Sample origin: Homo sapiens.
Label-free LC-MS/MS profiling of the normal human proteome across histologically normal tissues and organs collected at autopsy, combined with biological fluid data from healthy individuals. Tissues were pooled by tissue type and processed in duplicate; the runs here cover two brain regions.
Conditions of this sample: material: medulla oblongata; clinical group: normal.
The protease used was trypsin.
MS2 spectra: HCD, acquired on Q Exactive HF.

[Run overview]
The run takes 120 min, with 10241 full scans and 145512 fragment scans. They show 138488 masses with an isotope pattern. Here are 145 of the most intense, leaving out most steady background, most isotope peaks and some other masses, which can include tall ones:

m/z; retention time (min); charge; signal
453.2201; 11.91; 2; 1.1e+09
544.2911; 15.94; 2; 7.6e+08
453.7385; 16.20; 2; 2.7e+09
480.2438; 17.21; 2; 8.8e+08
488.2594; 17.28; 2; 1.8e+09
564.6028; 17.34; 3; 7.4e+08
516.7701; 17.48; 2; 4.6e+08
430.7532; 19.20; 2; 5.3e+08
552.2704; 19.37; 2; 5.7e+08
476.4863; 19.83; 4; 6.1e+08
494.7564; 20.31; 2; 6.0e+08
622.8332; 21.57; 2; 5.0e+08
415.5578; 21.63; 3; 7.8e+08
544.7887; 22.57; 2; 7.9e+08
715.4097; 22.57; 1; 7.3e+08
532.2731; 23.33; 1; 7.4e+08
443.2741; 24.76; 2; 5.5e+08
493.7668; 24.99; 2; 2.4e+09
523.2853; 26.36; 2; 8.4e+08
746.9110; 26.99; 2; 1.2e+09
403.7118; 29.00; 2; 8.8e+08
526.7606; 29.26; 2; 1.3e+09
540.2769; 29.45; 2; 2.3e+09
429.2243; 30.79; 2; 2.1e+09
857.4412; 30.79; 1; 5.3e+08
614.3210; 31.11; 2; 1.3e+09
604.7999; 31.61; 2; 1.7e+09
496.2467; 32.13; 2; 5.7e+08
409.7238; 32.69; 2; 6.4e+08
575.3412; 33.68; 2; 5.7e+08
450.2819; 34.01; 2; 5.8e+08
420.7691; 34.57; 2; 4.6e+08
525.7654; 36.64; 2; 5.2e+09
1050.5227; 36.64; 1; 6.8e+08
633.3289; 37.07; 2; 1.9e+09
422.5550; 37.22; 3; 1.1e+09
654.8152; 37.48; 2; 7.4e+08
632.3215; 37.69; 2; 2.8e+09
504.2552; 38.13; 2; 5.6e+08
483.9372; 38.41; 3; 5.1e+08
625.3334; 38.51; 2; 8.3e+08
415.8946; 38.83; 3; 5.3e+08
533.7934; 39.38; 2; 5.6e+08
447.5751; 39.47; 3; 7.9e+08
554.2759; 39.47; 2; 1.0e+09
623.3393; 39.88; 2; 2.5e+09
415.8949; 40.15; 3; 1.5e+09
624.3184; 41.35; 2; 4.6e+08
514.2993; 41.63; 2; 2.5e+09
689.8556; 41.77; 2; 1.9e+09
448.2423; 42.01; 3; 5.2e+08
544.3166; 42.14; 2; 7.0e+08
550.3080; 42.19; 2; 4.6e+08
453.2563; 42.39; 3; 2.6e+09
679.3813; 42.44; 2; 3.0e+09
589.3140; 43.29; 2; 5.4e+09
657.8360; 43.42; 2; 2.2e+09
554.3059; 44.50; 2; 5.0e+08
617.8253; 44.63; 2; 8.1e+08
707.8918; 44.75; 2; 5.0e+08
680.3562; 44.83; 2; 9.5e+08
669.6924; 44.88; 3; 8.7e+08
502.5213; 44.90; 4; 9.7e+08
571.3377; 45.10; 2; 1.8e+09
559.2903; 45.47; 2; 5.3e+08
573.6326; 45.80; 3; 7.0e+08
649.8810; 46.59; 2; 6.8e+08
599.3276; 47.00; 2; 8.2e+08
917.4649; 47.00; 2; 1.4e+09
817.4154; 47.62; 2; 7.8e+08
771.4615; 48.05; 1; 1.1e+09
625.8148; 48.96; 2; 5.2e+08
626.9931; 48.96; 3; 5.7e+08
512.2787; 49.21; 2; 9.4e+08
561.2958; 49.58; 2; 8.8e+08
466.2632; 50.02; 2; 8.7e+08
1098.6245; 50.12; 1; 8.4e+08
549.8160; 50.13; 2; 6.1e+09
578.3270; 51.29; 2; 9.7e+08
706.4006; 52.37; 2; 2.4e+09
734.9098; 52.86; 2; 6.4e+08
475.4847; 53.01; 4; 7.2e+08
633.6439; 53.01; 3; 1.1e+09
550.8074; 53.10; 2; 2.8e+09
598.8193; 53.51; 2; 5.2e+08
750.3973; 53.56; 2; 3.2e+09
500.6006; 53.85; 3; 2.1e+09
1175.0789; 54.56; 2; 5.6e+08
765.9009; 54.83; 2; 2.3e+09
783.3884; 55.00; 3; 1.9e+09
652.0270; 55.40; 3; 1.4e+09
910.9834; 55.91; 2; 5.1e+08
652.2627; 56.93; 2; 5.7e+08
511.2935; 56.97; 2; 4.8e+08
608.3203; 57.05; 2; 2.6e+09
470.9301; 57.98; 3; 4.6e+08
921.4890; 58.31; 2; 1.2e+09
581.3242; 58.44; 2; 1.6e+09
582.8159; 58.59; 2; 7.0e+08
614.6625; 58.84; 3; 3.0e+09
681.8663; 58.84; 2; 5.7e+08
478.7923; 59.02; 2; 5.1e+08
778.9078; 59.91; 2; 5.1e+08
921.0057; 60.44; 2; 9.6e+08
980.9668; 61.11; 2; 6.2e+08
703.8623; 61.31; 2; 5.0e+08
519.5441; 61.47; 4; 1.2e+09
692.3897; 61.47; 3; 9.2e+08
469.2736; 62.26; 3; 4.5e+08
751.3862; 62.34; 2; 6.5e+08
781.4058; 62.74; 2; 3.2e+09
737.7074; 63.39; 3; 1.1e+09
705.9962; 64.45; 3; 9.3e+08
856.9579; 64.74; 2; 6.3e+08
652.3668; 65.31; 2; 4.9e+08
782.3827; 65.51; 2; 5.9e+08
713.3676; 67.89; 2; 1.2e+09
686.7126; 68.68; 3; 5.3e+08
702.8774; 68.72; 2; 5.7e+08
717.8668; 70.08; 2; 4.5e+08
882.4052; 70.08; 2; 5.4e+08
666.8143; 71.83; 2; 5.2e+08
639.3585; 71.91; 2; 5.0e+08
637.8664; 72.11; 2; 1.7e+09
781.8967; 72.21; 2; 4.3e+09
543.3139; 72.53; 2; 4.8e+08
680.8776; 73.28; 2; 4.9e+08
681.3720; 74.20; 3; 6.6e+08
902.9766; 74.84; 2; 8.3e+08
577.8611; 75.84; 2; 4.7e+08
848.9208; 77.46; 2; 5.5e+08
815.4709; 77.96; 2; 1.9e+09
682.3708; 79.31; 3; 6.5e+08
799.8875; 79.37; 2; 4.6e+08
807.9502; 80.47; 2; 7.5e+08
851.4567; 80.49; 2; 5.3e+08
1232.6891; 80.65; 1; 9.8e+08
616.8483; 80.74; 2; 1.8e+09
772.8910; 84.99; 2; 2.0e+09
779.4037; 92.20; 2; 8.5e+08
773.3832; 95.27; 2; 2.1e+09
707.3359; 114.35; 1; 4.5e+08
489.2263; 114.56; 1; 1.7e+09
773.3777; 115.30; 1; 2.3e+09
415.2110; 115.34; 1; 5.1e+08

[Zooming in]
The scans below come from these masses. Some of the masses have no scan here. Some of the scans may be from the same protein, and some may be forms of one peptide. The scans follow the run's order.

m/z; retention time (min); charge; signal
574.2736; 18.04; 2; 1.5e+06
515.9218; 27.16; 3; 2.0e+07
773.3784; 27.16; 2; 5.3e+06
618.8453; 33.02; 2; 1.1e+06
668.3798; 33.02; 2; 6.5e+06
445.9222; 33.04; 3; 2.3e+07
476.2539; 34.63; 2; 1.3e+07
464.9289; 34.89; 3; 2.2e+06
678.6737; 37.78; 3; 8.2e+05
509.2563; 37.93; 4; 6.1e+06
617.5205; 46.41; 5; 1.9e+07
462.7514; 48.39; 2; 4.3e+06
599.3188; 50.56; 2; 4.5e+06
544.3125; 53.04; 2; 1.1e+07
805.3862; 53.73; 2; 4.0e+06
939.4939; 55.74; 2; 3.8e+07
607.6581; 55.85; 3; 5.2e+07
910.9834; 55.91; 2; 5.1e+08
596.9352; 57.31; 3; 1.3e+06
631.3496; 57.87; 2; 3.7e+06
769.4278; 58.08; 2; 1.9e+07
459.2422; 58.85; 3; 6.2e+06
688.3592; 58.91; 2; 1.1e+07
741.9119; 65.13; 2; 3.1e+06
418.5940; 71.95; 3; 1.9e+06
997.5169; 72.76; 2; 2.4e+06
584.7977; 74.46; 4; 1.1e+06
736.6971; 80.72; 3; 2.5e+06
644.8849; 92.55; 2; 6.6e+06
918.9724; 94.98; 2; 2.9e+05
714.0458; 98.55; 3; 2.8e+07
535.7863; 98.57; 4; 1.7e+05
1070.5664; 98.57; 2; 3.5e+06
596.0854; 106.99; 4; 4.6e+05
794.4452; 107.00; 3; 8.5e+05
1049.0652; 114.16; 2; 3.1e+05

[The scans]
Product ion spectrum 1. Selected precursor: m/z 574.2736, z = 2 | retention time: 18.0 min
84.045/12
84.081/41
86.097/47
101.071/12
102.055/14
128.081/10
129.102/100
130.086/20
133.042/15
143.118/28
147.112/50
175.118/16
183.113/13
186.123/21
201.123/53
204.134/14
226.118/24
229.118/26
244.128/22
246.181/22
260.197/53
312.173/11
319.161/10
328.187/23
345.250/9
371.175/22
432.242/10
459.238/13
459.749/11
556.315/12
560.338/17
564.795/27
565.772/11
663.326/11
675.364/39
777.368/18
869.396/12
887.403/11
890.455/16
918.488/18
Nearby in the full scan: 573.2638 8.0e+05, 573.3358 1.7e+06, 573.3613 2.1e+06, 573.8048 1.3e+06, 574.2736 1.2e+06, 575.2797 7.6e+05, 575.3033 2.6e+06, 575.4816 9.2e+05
Ranked matches:
#1 C(cam)PLNAEAASSK, 80%
#2 another sequence or form, 20%
From: AP-1 complex subunit beta-1 (AP1B1, Q10567), if the peptide is right
Fragment matches: 84.045 immonium E-H2O, 84.081 immonium K-NH3, 86.097 immonium L/I, 102.055 immonium E, 129.102 y1-H2O, 130.086 y1-NH3, 133.042 a1, 147.112 y1, 371.175 b3, 565.772 p-NH3(2+), 663.326 y7, 777.368 y8, 890.455 y9

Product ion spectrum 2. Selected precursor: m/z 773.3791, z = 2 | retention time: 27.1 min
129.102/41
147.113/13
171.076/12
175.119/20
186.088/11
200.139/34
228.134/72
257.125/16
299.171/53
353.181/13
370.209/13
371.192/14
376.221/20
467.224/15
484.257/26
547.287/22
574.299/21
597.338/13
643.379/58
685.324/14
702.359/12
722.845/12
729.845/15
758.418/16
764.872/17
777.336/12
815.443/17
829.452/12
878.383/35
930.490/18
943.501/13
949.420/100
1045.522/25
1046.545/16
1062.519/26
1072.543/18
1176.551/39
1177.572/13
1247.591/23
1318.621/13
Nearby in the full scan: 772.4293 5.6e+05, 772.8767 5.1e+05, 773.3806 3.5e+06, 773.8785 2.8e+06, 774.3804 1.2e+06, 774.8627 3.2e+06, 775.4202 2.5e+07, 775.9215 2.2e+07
Ranked matches:
#1 INAANIATDDERDK, 99%
From: Sodium/potassium-transporting ATPase subunit beta-2 (ATP1B2, P14415)
Fragment matches: 129.102 y1-H2O, 147.113 y1, 186.088 internal NA, 200.139 a2, 228.134 b2, 257.125 internal NAA, 299.171 b3, 353.181 b4-NH3, 370.209 b4, 467.224 b5-NH3, 484.257 b5, 547.287 y4, 597.338 b6, 764.872 p-NH3(2+), 777.336 y6, 878.383 y7, 949.420 y8, 1062.519 y9, 1176.551 y10, 1247.591 y11, 1318.621 y12

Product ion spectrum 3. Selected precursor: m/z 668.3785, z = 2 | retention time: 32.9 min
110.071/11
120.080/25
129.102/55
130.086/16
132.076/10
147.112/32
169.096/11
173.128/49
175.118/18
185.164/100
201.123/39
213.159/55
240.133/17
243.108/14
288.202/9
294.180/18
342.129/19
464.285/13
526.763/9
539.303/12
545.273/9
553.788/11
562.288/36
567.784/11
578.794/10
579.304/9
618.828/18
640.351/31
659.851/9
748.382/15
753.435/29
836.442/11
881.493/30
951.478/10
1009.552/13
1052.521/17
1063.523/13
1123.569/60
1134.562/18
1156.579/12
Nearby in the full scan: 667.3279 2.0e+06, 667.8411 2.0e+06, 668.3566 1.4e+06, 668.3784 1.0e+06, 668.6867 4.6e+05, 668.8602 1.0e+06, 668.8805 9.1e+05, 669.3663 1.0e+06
Ranked matches:
#1 VLNQQLTNHIR, 99%
From: Dynamin-1 (DNM1, Q05193) (or a close relative)
Fragment matches: 110.071 immonium H, 175.118 y1, 185.164 a2, 213.159 b2, 288.202 y2, 539.303 y4, 553.788 y9-NH3(2+), 640.351 y5, 753.435 y6, 881.493 y7, 1009.552 y8

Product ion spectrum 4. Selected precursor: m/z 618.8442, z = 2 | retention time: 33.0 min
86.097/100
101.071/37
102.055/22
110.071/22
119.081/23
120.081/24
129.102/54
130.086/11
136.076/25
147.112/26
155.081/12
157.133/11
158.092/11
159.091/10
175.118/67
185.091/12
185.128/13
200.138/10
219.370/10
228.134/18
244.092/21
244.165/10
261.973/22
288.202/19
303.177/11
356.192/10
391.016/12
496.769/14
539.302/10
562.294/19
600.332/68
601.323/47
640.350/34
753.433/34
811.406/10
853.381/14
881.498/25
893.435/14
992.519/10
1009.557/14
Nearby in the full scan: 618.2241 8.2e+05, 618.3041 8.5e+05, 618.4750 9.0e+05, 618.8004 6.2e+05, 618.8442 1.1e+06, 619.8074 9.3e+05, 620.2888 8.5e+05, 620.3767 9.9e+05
Against scan 3, this peptide measures about 99.07 Da lighter. The two peak together, so the shorter may have broken off the longer in the ion source. The peaks in common include that scan's y1, y2, y4, y5, y6, y7 and y8.
Ranked matches:
#1 LNQQLTNHIR, 99%
From: Dynamin-1 (DNM1, Q05193) (or a close relative)
Fragment matches: 86.097 immonium L/I, 101.071 immonium Q, 110.071 immonium H, 158.092 y1-NH3, 175.118 y1, 200.138 a2, 228.134 b2, 288.202 y2, 356.192 b3, 496.769 y8-NH3(2+), 539.302 y4, 562.294 y9(2+), 640.350 y5, 753.433 y6, 881.498 y7, 992.519 y8-NH3, 1009.557 y8

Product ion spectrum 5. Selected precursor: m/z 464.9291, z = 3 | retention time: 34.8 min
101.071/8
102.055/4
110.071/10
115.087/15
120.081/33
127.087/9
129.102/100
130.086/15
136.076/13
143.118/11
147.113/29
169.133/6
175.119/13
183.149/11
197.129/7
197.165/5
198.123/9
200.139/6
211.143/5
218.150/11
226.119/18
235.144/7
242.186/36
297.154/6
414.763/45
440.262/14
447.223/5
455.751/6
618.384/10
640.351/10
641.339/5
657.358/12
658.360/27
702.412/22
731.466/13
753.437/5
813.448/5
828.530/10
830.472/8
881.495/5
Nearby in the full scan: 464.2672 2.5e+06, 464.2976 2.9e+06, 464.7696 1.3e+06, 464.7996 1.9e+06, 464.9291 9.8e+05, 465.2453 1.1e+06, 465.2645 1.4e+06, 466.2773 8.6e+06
Ranked matches:
#1 (cam)-VLNQQLTNHIR, 35%
#2 another sequence or form, 65%
From: Dynamin-1 (DNM1, Q05193) (or a close relative), if the peptide is right
Fragment matches: 101.071 immonium Q, 110.071 immonium H, 129.102 a1, 175.119 y1, 242.186 a2, 640.351 b5, 753.437 b6, 881.495 y7

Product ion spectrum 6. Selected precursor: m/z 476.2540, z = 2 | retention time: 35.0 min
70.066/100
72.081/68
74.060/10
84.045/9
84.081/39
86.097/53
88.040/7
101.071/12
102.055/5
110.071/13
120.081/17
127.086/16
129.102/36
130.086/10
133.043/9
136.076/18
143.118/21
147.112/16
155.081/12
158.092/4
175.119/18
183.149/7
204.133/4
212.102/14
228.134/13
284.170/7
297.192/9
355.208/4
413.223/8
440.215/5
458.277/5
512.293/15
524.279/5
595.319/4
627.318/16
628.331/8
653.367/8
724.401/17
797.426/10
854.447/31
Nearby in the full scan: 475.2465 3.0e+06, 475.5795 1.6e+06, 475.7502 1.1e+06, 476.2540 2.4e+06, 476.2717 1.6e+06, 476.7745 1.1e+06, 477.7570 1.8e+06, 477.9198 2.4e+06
Ranked matches:
#1 PGGIDVHTR, 99%
From: Dihydropyrimidinase-related protein 2 (DPYSL2, Q16555)
Fragment matches: 70.066 immonium P, 72.081 immonium V, 74.060 immonium T, 86.097 immonium L/I, 88.040 immonium D, 110.071 immonium H, 127.086 a2, 155.081 b2, 158.092 y1-NH3, 175.119 y1, 212.102 b3, 228.134 internal GGI, 413.223 y3, 440.215 b5, 512.293 y4, 627.318 y5, 797.426 y7, 854.447 y8

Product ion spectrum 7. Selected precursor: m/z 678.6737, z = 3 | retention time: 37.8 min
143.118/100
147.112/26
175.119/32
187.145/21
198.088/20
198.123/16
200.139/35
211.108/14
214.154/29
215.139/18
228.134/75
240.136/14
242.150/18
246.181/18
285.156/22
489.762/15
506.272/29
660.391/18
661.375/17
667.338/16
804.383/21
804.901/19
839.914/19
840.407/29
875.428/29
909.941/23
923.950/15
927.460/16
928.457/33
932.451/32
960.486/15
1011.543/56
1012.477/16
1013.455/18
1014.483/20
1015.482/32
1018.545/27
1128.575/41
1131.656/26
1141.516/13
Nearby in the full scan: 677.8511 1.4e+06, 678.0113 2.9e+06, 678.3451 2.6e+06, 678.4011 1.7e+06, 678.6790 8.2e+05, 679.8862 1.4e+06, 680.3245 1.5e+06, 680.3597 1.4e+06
Ranked matches:
#1 (cam)-INAANIATDDERDKFAGR, 35%
#2 another sequence or form, 65%
From: Sodium/potassium-transporting ATPase subunit beta-2 (ATP1B2, P14415), if the peptide is right
Fragment matches: 143.118 a1, 175.119 y1, 285.156 b2, 489.762 y8(2+), 804.383 y14(2+), 839.914 y15(2+), 875.428 y16(2+), 932.451 y17(2+)

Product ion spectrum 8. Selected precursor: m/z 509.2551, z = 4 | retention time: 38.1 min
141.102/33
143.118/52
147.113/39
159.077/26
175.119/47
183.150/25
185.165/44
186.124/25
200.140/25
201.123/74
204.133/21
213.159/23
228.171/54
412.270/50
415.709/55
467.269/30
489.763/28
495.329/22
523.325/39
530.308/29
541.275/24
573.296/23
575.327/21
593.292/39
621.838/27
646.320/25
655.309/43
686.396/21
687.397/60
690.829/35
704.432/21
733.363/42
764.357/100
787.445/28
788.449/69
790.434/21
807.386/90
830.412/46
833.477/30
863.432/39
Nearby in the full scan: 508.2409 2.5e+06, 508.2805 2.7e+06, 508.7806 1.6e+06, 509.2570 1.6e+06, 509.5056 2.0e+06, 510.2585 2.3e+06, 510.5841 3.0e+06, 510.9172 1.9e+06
Ranked matches:
#1 (cam)-INAANIATDDERDKFAGR, 35%
#2 another sequence or form, 65%
From: Sodium/potassium-transporting ATPase subunit beta-2 (ATP1B2, P14415), if the peptide is right
Fragment matches: 143.118 a1, 175.119 y1, 489.763 y8(2+), 541.275 b5, 655.309 y11(2+), 690.829 y12(2+)

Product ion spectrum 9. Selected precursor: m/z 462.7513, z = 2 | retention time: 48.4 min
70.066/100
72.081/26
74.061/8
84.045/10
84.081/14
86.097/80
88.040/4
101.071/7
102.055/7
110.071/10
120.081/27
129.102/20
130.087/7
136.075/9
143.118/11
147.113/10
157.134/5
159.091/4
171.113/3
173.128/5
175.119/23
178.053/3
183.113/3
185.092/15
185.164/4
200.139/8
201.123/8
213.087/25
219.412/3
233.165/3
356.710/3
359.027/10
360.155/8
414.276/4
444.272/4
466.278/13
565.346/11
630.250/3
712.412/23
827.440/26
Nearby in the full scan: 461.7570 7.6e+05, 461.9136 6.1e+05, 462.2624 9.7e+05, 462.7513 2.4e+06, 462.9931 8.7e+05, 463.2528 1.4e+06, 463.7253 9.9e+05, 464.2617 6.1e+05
Ranked matches:
#1 PDFVYKR, 98%
From: Dihydropyrimidinase-related protein 2 (DPYSL2, Q16555) (or a close relative)
Fragment matches: 70.066 immonium P, 72.081 immonium V, 84.081 immonium K-NH3, 88.040 immonium D, 120.081 immonium F, 136.075 immonium Y, 175.119 y1, 185.092 a2, 213.087 b2, 356.710 y5(2+), 360.155 b3, 466.278 y3, 565.346 y4, 712.412 y5, 827.440 y6

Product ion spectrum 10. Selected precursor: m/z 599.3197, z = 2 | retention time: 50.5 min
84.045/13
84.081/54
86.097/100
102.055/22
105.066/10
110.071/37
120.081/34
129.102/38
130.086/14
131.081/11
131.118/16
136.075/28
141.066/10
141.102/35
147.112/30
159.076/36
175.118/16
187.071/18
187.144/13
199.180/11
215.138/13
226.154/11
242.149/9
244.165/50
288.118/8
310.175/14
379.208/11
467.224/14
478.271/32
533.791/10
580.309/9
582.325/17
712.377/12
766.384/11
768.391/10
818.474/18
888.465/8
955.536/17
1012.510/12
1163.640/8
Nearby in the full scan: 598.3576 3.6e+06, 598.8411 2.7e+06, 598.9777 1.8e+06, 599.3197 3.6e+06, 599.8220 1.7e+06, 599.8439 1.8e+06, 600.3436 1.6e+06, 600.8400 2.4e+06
Ranked matches:
#1 (cam)-KPFPDFVYK, 35%
#2 K(cam)PFPDFVYK, 20%
#3 another sequence or form, 45%
From: Dihydropyrimidinase-related protein 2 (DPYSL2, Q16555), if the peptide is right
Fragment matches, taking the likeliest candidate: 84.081 immonium K-NH3, 120.081 immonium F, 129.102 y1-H2O, 130.086 y1-NH3, 136.075 immonium Y, 147.112 y1, 310.175 y2, 768.391 y6, 888.465 b7, 1012.510 y8

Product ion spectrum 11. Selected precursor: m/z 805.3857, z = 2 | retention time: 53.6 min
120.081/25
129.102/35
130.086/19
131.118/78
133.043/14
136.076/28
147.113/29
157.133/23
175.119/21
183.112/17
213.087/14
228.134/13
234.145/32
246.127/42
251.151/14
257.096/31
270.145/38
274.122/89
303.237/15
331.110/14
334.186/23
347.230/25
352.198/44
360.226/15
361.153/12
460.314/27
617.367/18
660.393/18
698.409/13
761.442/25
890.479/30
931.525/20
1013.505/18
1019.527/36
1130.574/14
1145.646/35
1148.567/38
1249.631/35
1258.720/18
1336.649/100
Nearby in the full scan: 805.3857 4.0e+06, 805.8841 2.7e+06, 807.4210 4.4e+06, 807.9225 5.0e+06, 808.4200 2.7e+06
Ranked matches:
#1 LC(cam)STEEETAELLSK, 99%
From: Inositol polyphosphate 1-phosphatase (INPP1, P49441)
Fragment matches: 129.102 y1-H2O, 130.086 y1-NH3, 133.043 immonium C(cam), 147.113 y1, 234.145 y2, 246.127 a2, 274.122 b2, 347.230 y3, 361.153 b3, 460.314 y4, 660.393 y6, 761.442 y7, 890.479 y8, 1019.527 y9, 1148.567 y10, 1336.649 y12

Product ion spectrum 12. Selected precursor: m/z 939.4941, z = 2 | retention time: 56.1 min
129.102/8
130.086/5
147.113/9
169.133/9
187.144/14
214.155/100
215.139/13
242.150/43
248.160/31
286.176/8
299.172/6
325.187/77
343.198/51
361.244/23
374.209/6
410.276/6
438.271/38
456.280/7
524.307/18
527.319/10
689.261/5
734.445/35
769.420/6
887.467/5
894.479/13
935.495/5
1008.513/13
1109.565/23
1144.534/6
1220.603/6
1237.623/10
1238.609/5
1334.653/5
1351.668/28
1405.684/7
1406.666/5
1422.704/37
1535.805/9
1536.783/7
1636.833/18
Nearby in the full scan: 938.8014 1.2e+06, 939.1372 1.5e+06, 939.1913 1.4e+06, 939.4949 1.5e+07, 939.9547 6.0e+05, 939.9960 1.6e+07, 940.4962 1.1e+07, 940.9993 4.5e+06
Ranked matches:
#1 (cam)-AITIANQTNC(cam)PLYITK, 70%
#2 another sequence or form, 30%
From: Dihydropyrimidinase-related protein 2 (DPYSL2, Q16555), if the peptide is right
Fragment matches: 129.102 y1-H2O, 130.086 y1-NH3, 147.113 y1, 187.144 internal IT-CO, 214.155 a2, 215.139 internal IT, 242.150 b2, 248.160 y2, 286.176 internal TIA, 299.172 internal IAN, 325.187 b3-H2O, 343.198 b3, 361.244 y3, 374.209 internal PLY, 438.271 b4-H2O, 456.280 b4, 524.307 y4, 527.319 b5, 734.445 y6, 769.420 b7, 894.479 y7, 1008.513 y8, 1109.565 y9, 1144.534 b10, 1220.603 y10-NH3, 1237.623 y10, 1351.668 y11, 1405.684 y12-NH3, 1422.704 y12, 1636.833 y14

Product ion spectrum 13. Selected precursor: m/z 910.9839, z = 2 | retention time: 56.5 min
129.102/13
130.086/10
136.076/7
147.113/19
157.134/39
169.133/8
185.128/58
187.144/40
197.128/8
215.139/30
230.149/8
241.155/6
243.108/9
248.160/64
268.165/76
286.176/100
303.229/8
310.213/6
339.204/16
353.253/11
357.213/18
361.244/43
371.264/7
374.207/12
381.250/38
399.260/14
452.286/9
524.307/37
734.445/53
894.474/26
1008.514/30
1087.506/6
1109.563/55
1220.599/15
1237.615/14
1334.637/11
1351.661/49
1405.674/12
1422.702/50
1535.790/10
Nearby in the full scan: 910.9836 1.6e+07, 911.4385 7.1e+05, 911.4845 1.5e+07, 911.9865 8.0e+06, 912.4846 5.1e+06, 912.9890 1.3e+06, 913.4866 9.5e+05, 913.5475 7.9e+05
Ranked matches:
#1 AITIANQTNC(cam)PLYITK, 99%
From: Dihydropyrimidinase-related protein 2 (DPYSL2, Q16555)
Fragment matches: 129.102 y1-H2O, 130.086 y1-NH3, 136.076 immonium Y, 147.113 y1, 157.134 a2, 185.128 b2, 187.144 internal IT-CO, 197.128 internal IT-H2O, 215.139 internal IT, 230.149 y2-H2O, 243.108 internal NQ, 248.160 y2, 268.165 b3-H2O, 286.176 b3, 361.244 y3, 371.264 a4, 374.207 internal PLY, 381.250 b4-H2O, 399.260 b4, 452.286 b5-H2O, 524.307 y4, 734.445 y6, 894.474 y7, 1008.514 y8, 1109.563 y9, 1220.599 y10-NH3, 1237.615 y10, 1334.637 y11-NH3, 1351.661 y11, 1405.674 y12-NH3, 1422.702 y12, 1535.790 y13

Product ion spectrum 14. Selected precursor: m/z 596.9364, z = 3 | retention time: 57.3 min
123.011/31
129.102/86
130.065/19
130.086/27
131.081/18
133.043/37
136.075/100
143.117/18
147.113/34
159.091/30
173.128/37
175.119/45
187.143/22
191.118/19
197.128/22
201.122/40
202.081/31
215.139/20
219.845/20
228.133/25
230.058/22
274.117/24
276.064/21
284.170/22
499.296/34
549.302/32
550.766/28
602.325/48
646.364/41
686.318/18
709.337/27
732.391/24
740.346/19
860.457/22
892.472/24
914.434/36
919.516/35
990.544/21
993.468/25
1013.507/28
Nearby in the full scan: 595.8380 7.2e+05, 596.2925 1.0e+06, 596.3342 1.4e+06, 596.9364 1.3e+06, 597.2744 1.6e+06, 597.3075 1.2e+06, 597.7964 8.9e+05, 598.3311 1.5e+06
Ranked matches:
#1 C(cam)DYSLHVDISEWHK, 90%
From: Dihydropyrimidinase-related protein 2 (DPYSL2, Q16555)
Fragment matches: 129.102 y1-H2O, 130.086 y1-NH3, 133.043 a1, 136.075 immonium Y, 147.113 y1, 159.091 immonium W, 276.064 b2, 284.170 y2, 686.318 y5, 914.434 y7, 1013.507 y8

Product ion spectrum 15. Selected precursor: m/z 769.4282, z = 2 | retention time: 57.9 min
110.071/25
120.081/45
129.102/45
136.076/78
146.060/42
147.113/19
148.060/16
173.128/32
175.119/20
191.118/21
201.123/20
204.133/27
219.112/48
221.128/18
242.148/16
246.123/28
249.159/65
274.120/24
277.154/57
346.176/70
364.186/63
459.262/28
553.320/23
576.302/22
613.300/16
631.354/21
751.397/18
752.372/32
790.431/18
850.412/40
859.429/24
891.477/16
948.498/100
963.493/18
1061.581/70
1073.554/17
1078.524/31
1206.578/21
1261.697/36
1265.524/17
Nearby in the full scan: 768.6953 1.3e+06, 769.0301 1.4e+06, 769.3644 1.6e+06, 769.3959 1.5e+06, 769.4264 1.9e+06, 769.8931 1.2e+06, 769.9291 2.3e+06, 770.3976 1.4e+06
Ranked matches:
#1 LYSILGTTLKDEGK, 99%
From: WD repeat-containing protein 1 (WDR1, O75083)
Fragment matches: 129.102 y1-H2O, 136.076 immonium Y, 147.113 y1, 173.128 internal SI-CO, 201.123 internal SI, 204.133 y2, 249.159 a2, 277.154 b2, 346.176 b3-H2O, 364.186 b3, 459.262 b4-H2O, 576.302 y5, 631.354 y12(2+), 790.431 y7, 891.477 y8, 948.498 y9, 1061.581 y10, 1261.697 y12

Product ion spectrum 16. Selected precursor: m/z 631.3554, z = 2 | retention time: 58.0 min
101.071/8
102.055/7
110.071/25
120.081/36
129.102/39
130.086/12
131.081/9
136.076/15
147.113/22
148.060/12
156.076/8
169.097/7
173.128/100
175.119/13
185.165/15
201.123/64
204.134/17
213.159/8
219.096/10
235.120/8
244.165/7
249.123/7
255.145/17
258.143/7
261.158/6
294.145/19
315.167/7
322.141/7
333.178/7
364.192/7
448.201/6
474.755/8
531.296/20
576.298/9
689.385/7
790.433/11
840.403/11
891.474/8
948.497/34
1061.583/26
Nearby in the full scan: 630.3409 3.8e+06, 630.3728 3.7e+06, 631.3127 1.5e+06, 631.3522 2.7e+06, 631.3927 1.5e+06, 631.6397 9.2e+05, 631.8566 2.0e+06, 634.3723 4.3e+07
Against scan 15, this peptide measures about 276.15 Da lighter. Shared peaks include that scan's y1, y2, y5, y7, y8, y9 and y10.
Ranked matches:
#1 SILGTTLKDEGK, 99%
From: WD repeat-containing protein 1 (WDR1, O75083)
Fragment matches: 102.055 immonium E, 129.102 y1-H2O, 130.086 y1-NH3, 147.113 y1, 173.128 a2, 201.123 b2, 204.134 y2, 315.167 y3-H2O, 333.178 y3, 448.201 y4, 474.755 y9(2+), 531.296 y10(2+), 576.298 y5, 689.385 y6, 790.433 y7, 891.474 y8, 948.497 y9, 1061.583 y10

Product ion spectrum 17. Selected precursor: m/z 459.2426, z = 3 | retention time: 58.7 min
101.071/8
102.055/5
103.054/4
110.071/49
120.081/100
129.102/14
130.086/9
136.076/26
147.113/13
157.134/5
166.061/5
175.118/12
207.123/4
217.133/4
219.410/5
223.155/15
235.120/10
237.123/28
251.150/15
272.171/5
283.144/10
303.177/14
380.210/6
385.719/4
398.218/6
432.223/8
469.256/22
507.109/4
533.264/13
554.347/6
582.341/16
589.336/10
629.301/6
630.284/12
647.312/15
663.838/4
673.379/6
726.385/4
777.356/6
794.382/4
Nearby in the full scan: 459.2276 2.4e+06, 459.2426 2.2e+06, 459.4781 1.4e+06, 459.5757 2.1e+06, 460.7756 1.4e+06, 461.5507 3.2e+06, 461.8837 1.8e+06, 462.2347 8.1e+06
Ranked matches:
#1 HIFALFNTEQR, 99%
From: Dynamin-1 (DNM1, Q05193) (or a close relative)
Fragment matches: 101.071 immonium Q, 102.055 immonium E, 110.071 immonium H, 120.081 immonium F, 175.118 y1, 223.155 a2, 251.150 b2, 303.177 y2, 380.210 b3-H2O, 398.218 b3, 432.223 y3, 469.256 b4, 533.264 y4, 554.347 a5, 582.341 b5, 629.301 y5-H2O, 630.284 y5-NH3, 647.312 y5, 777.356 y6-NH3, 794.382 y6

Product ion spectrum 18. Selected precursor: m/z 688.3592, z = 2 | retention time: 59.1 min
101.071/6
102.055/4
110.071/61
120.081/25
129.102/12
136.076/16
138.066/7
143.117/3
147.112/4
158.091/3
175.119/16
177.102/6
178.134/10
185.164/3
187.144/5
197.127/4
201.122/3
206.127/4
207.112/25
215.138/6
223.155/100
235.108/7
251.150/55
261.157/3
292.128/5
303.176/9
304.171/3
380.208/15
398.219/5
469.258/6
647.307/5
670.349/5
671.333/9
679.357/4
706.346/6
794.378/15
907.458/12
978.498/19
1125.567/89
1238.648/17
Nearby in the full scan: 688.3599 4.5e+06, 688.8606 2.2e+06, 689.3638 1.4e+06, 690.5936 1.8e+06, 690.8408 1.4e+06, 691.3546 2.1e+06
The same neutral mass as scan 17, in a different charge state and at about the same time. Recurring here: scan 17's b2, b3, b4, y1, y2, y5 and y6.
Ranked matches:
#1 HIFALFNTEQR, 99%
From: Dynamin-1 (DNM1, Q05193) (or a close relative)
Fragment matches: 101.071 immonium Q, 102.055 immonium E, 110.071 immonium H, 120.081 immonium F, 158.091 y1-NH3, 175.119 y1, 223.155 a2, 251.150 b2, 261.157 internal IF, 303.176 y2, 380.208 b3-H2O, 398.219 b3, 469.258 b4, 647.307 y5, 679.357 p-H2O(2+), 794.378 y6, 907.458 y7, 978.498 y8, 1125.567 y9, 1238.648 y10

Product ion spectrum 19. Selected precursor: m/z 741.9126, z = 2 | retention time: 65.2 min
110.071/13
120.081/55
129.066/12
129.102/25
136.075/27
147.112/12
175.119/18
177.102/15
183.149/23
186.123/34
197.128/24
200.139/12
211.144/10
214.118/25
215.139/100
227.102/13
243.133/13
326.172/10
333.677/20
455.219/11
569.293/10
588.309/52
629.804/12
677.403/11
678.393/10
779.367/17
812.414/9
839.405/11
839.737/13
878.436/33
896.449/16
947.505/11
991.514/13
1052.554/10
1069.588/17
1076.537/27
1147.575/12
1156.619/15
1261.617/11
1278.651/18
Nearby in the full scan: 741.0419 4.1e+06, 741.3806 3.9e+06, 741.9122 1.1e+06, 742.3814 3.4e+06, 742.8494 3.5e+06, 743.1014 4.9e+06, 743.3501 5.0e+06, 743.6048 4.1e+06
Ranked matches:
#1 NVLSPLNLEEVQK, 90%
From: SH3-containing GRB2-like protein 3-interacting protein 1 (SGIP1, Q9BQI5)
Fragment matches: 129.102 y1-H2O, 147.112 y1, 186.123 a2, 214.118 b2, 1052.554 y9-NH3, 1069.588 y9, 1156.619 y10

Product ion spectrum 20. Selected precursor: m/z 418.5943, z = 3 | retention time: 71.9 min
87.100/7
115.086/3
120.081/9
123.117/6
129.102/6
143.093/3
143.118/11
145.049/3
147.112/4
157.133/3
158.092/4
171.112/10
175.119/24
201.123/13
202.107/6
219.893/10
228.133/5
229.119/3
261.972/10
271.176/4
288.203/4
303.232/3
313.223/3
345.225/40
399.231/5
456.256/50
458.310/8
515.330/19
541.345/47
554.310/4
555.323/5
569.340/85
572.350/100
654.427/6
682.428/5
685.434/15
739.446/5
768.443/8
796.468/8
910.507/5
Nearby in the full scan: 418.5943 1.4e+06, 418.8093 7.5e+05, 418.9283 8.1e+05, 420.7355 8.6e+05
Ranked matches:
#1 RLEGILGGLGLR, 99%
From: Haloacid dehalogenase-like hydrolase domain-containing protein 3 (HDHD3, Q9BSH5)
Fragment matches: 143.118 internal GI-CO, 158.092 y1-NH3, 171.112 internal GI, 175.119 y1, 228.133 internal LGG, 271.176 y2-NH3, 288.203 y2, 345.225 y3, 399.231 b3, 456.256 b4, 458.310 y4, 515.330 y5, 541.345 a5, 555.323 y6-NH3, 569.340 b5, 572.350 y6, 654.427 a6, 682.428 b6, 685.434 y7, 739.446 b7, 796.468 b8

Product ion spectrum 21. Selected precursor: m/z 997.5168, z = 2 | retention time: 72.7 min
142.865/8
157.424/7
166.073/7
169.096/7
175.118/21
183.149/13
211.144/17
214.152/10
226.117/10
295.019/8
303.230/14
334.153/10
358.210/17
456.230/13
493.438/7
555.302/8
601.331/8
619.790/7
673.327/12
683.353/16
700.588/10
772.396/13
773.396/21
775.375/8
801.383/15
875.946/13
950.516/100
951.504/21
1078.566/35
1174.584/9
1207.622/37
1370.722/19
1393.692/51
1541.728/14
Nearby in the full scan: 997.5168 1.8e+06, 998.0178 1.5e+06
Ranked matches:
#1 GSVPLFWEQPGLQVGSHR, 99%
From: Synaptojanin-1 (SYNJ1, O43426)
Fragment matches: 175.118 y1, 183.149 internal PL-CO, 211.144 internal PL, 226.117 b3-H2O, 334.153 internal FW, 358.210 internal PLF, 456.230 y4, 555.302 y5, 601.331 b6, 673.327 internal PLFWE, 683.353 y6, 875.946 y15(2+), 950.516 y9, 1078.566 y10, 1207.622 y11, 1393.692 y12

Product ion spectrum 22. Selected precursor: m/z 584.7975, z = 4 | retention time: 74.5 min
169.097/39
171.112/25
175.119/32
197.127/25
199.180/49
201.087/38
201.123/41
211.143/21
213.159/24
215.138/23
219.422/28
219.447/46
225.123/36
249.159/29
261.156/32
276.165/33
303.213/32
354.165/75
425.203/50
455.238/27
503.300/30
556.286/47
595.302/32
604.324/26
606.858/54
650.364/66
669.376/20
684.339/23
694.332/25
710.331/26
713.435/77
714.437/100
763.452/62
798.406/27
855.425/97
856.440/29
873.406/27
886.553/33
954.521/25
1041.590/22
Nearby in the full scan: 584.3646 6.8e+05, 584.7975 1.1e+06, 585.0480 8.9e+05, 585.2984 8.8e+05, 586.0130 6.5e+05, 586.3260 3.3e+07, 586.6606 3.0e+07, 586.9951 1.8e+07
Ranked matches:
#1 KFGAVFLWDSGSSVGEITGHNK, 99%
From: WD repeat-containing protein 1 (WDR1, O75083)
Fragment matches: 261.156 y2, 276.165 b2, 455.238 y4, 503.300 b5, 556.286 y5, 650.364 b6, 669.376 y6, 694.332 y14(2+), 763.452 b7, 798.406 y7, 855.425 y8

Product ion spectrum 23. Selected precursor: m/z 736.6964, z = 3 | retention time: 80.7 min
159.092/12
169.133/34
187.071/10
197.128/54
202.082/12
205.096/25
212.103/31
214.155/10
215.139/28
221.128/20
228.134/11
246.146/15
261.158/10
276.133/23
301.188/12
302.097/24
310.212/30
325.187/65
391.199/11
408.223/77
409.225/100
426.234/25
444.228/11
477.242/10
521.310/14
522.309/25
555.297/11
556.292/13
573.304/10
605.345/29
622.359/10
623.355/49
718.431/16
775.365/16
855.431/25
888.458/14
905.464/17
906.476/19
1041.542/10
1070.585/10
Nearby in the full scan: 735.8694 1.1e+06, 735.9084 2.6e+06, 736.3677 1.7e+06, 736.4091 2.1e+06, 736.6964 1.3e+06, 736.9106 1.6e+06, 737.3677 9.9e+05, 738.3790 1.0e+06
Relative to scan 22, the neutral mass is about 128.09 Da lighter. Shared peaks include scan 22's y2, y5 and y8.
Ranked matches:
#1 FGAVFLWDSGSSVGEITGHNK, 90%
From: WD repeat-containing protein 1 (WDR1, O75083)
Fragment matches: 159.092 immonium W, 205.096 b2, 261.158 y2, 276.133 b3, 391.199 y7-NH3(2+), 556.292 y5, 855.431 y8, 1041.542 y10

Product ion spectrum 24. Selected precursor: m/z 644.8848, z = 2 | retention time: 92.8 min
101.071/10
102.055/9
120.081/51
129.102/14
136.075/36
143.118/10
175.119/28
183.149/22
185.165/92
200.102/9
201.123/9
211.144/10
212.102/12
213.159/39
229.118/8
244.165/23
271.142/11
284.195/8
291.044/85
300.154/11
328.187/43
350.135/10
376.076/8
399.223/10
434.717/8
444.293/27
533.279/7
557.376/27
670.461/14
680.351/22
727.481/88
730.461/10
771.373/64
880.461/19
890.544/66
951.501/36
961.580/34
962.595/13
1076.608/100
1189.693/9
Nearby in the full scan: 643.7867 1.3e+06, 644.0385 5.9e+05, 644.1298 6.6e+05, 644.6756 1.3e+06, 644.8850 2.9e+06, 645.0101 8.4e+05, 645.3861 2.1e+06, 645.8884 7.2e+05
Ranked matches:
#1 VLDAYGLLGVLR, 99%
From: Synaptojanin-1 (SYNJ1, O43426)
Fragment matches: 136.075 immonium Y, 175.119 y1, 185.165 a2, 201.123 internal LD-CO, 213.159 b2, 229.118 internal LD, 284.195 internal GLL, 300.154 internal LDA, 328.187 b3, 350.135 internal DAY, 399.223 b4, 444.293 y4, 557.376 y5, 670.461 y6, 727.481 y7, 890.544 y8, 961.580 y9, 1076.608 y10, 1189.693 y11

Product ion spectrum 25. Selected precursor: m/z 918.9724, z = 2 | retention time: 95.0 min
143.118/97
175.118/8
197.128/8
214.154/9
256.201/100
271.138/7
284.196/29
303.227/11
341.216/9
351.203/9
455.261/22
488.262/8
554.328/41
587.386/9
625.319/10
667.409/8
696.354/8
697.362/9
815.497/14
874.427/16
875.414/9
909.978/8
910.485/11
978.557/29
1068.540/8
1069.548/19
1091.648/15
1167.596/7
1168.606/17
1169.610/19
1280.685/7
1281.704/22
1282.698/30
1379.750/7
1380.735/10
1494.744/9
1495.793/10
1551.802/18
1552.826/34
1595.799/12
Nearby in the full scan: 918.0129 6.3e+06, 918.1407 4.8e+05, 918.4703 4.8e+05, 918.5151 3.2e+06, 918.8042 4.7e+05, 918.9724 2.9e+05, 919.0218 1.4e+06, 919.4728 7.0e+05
Ranked matches:
#1 QLTDC(cam)QIYEVLSVIR, 90%
From: Dihydropyrimidinase-related protein 2 (DPYSL2, Q16555)
Fragment matches: 175.118 y1, 214.154 a2, 587.386 y5, 815.497 y7, 909.978 p-H2O(2+), 910.485 p-H2O(2+) iso1, 978.557 y8, 1091.648 y9, 1379.750 y11, 1494.744 y12, 1595.799 y13

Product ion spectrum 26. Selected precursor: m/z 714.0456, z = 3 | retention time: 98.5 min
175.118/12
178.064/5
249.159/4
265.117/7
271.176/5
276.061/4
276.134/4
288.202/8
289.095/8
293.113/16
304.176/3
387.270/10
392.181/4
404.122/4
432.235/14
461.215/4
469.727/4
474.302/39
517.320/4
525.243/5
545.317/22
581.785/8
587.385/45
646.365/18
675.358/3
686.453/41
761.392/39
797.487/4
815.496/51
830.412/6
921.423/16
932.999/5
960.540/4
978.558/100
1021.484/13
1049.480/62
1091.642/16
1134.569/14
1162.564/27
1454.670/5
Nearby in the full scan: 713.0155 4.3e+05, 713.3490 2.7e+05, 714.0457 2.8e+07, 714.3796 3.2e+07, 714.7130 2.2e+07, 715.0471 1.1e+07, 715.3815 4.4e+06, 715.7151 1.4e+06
Against scan 25, the neutral mass is about 303.18 Da heavier. Shared peaks include scan 25's y1, y5, y7, y8 and y9.
Ranked matches:
#1 RFQLTDC(cam)QIYEVLSVIR, 99%
From: Dihydropyrimidinase-related protein 2 (DPYSL2, Q16555)
Fragment matches: 175.118 y1, 265.117 internal YE-CO, 271.176 y2-NH3, 276.061 internal DC(cam), 276.134 internal FQ, 288.202 y2, 289.095 internal C(cam)Q, 293.113 internal YE, 304.176 b2, 387.270 y3, 392.181 internal YEV, 404.122 internal DC(cam)Q, 432.235 b3, 461.215 b7(2+), 474.302 y4, 517.320 a4, 525.243 b8(2+), 545.317 b4, 581.785 b9(2+), 587.385 y5, 646.365 b5, 686.453 y6, 761.392 b6, 797.487 y7-H2O, 815.496 y7, 921.423 b7, 960.540 y8-H2O, 978.558 y8, 1021.484 a8, 1049.480 b8, 1091.642 y9, 1134.569 a9, 1162.564 b9, 1454.670 b11

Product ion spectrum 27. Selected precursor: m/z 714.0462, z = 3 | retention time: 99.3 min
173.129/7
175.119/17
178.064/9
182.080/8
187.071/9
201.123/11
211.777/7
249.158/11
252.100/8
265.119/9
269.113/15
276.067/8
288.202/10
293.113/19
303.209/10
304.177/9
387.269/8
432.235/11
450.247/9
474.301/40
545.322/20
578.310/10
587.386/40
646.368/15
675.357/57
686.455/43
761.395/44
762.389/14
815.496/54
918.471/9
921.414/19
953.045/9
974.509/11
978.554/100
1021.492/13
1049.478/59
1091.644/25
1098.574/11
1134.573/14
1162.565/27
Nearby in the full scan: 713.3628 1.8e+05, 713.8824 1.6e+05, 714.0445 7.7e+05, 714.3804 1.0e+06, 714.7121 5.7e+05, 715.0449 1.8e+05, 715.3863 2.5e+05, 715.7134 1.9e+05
The same precursor as scan 26. The peaks in common include scan 26's y2, y3, y4, y5, y6, y7, y8 and y9.
Ranked matches:
#1 RFQLTDC(cam)QIYEVLSVIR, 99%
From: Dihydropyrimidinase-related protein 2 (DPYSL2, Q16555)
Fragment matches: 173.129 internal LS-CO, 175.119 y1, 201.123 internal LS, 265.119 internal YE-CO, 276.067 internal DC(cam), 288.202 y2, 293.113 internal YE, 304.177 b2, 387.269 y3, 432.235 b3, 474.301 y4, 545.322 b4, 587.386 y5, 646.368 b5, 686.455 y6, 761.395 b6, 815.496 y7, 921.414 b7, 974.509 b16-H2O(2+), 978.554 y8, 1021.492 a8, 1049.478 b8, 1091.644 y9, 1134.573 a9, 1162.565 b9

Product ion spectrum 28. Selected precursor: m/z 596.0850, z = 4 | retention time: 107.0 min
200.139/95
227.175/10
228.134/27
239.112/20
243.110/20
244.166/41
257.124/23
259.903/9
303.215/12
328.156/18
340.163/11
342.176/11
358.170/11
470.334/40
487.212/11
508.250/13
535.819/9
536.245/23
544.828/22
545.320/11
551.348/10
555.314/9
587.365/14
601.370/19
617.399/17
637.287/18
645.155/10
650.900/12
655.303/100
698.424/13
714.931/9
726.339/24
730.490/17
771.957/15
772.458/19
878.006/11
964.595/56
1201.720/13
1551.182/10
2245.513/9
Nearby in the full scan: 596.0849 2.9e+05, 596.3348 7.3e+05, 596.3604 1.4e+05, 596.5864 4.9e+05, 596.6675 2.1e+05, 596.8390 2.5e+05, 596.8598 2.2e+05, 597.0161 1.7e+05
Ranked matches:
#1 KRLETFLSLLVQNLAPAETHT, 99%
From: Inositol polyphosphate 1-phosphatase (INPP1, P49441)
Fragment matches: 239.112 y2-H2O, 257.124 y2, 328.156 y6(2+), 340.163 y3-H2O, 342.176 internal VQN, 358.170 y3, 487.212 y4, 535.819 b9-H2O(2+), 536.245 internal PAETH, 544.828 b9(2+), 601.370 b10(2+), 637.287 y6-H2O, 650.900 b11(2+), 655.303 y6, 714.931 b12(2+), 726.339 y7, 771.957 b13(2+), 772.458 b13(2+) iso1, 1201.720 b10

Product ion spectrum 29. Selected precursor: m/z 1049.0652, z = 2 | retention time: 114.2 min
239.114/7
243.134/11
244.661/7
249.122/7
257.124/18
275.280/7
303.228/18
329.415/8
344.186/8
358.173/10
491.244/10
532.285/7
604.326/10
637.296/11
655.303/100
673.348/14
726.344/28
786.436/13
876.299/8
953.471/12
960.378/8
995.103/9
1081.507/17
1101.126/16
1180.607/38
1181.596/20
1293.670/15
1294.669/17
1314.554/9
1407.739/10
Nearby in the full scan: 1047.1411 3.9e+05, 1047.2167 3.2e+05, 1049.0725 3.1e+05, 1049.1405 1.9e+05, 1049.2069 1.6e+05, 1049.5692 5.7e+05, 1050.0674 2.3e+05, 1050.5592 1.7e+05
Against scan 28, the neutral mass is about 284.20 Da lighter. The peaks in common include that scan's y2, y3, y6 and y7.
Ranked matches:
#1 LETFLSLLVQNLAPAETHT, 99%
From: Inositol polyphosphate 1-phosphatase (INPP1, P49441)
Fragment matches: 239.114 y2-H2O, 243.134 b2, 249.122 internal TF, 257.124 y2, 344.186 b3, 358.173 y3, 491.244 b4, 604.326 b5, 637.296 y6-H2O, 655.303 y6, 673.348 b6-H2O, 726.344 y7, 786.436 b7-H2O, 953.471 y9, 1081.507 y10, 1180.607 y11, 1293.670 y12, 1294.669 y12 iso1

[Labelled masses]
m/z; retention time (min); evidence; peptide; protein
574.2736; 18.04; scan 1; C(cam)PLNAEAASSK (uncertain); AP1B1, if the peptide is right
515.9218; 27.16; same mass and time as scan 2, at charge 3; INAANIATDDERDK; ATP1B2
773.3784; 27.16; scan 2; INAANIATDDERDK; ATP1B2
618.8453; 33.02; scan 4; LNQQLTNHIR; DNM1 (or a close relative)
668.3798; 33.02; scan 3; VLNQQLTNHIR; DNM1 (or a close relative)
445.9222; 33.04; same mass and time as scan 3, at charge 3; VLNQQLTNHIR; DNM1 (or a close relative)
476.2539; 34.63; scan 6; PGGIDVHTR; DPYSL2
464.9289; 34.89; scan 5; (cam)-VLNQQLTNHIR (only a guess); DNM1 (or a close relative), if the peptide is right
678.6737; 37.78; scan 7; (cam)-INAANIATDDERDKFAGR (only a guess); ATP1B2, if the peptide is right
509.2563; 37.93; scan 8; (cam)-INAANIATDDERDKFAGR (only a guess); ATP1B2, if the peptide is right
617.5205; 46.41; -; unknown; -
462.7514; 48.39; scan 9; PDFVYKR; DPYSL2 (or a close relative)
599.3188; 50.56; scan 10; (cam)-KPFPDFVYK (only a guess); DPYSL2, if the peptide is right
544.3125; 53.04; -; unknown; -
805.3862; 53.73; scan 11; LC(cam)STEEETAELLSK; INPP1
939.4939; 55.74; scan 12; (cam)-AITIANQTNC(cam)PLYITK (uncertain); DPYSL2, if the peptide is right
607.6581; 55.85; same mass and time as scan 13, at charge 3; AITIANQTNC(cam)PLYITK; DPYSL2
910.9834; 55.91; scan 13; AITIANQTNC(cam)PLYITK; DPYSL2
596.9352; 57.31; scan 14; C(cam)DYSLHVDISEWHK; DPYSL2
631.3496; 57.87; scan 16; SILGTTLKDEGK; WDR1
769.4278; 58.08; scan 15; LYSILGTTLKDEGK; WDR1
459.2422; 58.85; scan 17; HIFALFNTEQR; DNM1 (or a close relative)
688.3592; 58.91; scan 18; HIFALFNTEQR; DNM1 (or a close relative)
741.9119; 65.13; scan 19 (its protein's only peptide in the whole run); NVLSPLNLEEVQK; SGIP1 (rests on one peptide)
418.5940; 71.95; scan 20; RLEGILGGLGLR; HDHD3
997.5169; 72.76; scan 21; GSVPLFWEQPGLQVGSHR; SYNJ1
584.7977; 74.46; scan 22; KFGAVFLWDSGSSVGEITGHNK; WDR1
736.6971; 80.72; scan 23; FGAVFLWDSGSSVGEITGHNK; WDR1
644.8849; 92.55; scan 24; VLDAYGLLGVLR; SYNJ1
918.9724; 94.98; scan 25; QLTDC(cam)QIYEVLSVIR; DPYSL2
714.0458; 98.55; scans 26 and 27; RFQLTDC(cam)QIYEVLSVIR; DPYSL2
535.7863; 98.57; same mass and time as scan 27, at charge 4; RFQLTDC(cam)QIYEVLSVIR; DPYSL2
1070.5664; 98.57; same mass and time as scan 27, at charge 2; RFQLTDC(cam)QIYEVLSVIR; DPYSL2
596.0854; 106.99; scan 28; KRLETFLSLLVQNLAPAETHT; INPP1
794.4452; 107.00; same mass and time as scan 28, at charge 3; KRLETFLSLLVQNLAPAETHT; INPP1
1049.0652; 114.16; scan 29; LETFLSLLVQNLAPAETHT; INPP1

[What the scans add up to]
- Scans 3, 4, 17 and 18: 3 peptides of Dynamin-1 (DNM1, Q05193). These scans cover residues 280-290 and 584-594 of its 864 residues. Each could also come from a close relative. Scan 5 may belong here too.
- Scans 6, 9, 13, 14, 25, 26 and 27: 6 peptides of Dihydropyrimidinase-related protein 2 (DPYSL2, Q16555). These scans cover residues 67-75, 133-146, 173-189, 239-254 and 475-481 of its 572 residues. 1 of the peptides could also come from a close relative. Scans 10 and 12 may belong here too.
- Scans 11, 28 and 29: 3 peptides of Inositol polyphosphate 1-phosphatase (INPP1, P49441). These scans cover residues 96-109 and 379-399 of its 399 residues.
- Scans 15, 16, 22 and 23: 4 peptides of WD repeat-containing protein 1 (WDR1, O75083). These scans cover residues 126-147 and 471-484 of its 606 residues.
- Scans 21 and 24: 2 peptides of Synaptojanin-1 (SYNJ1, O43426). These scans cover residues 56-67 and 251-268 of its 1573 residues.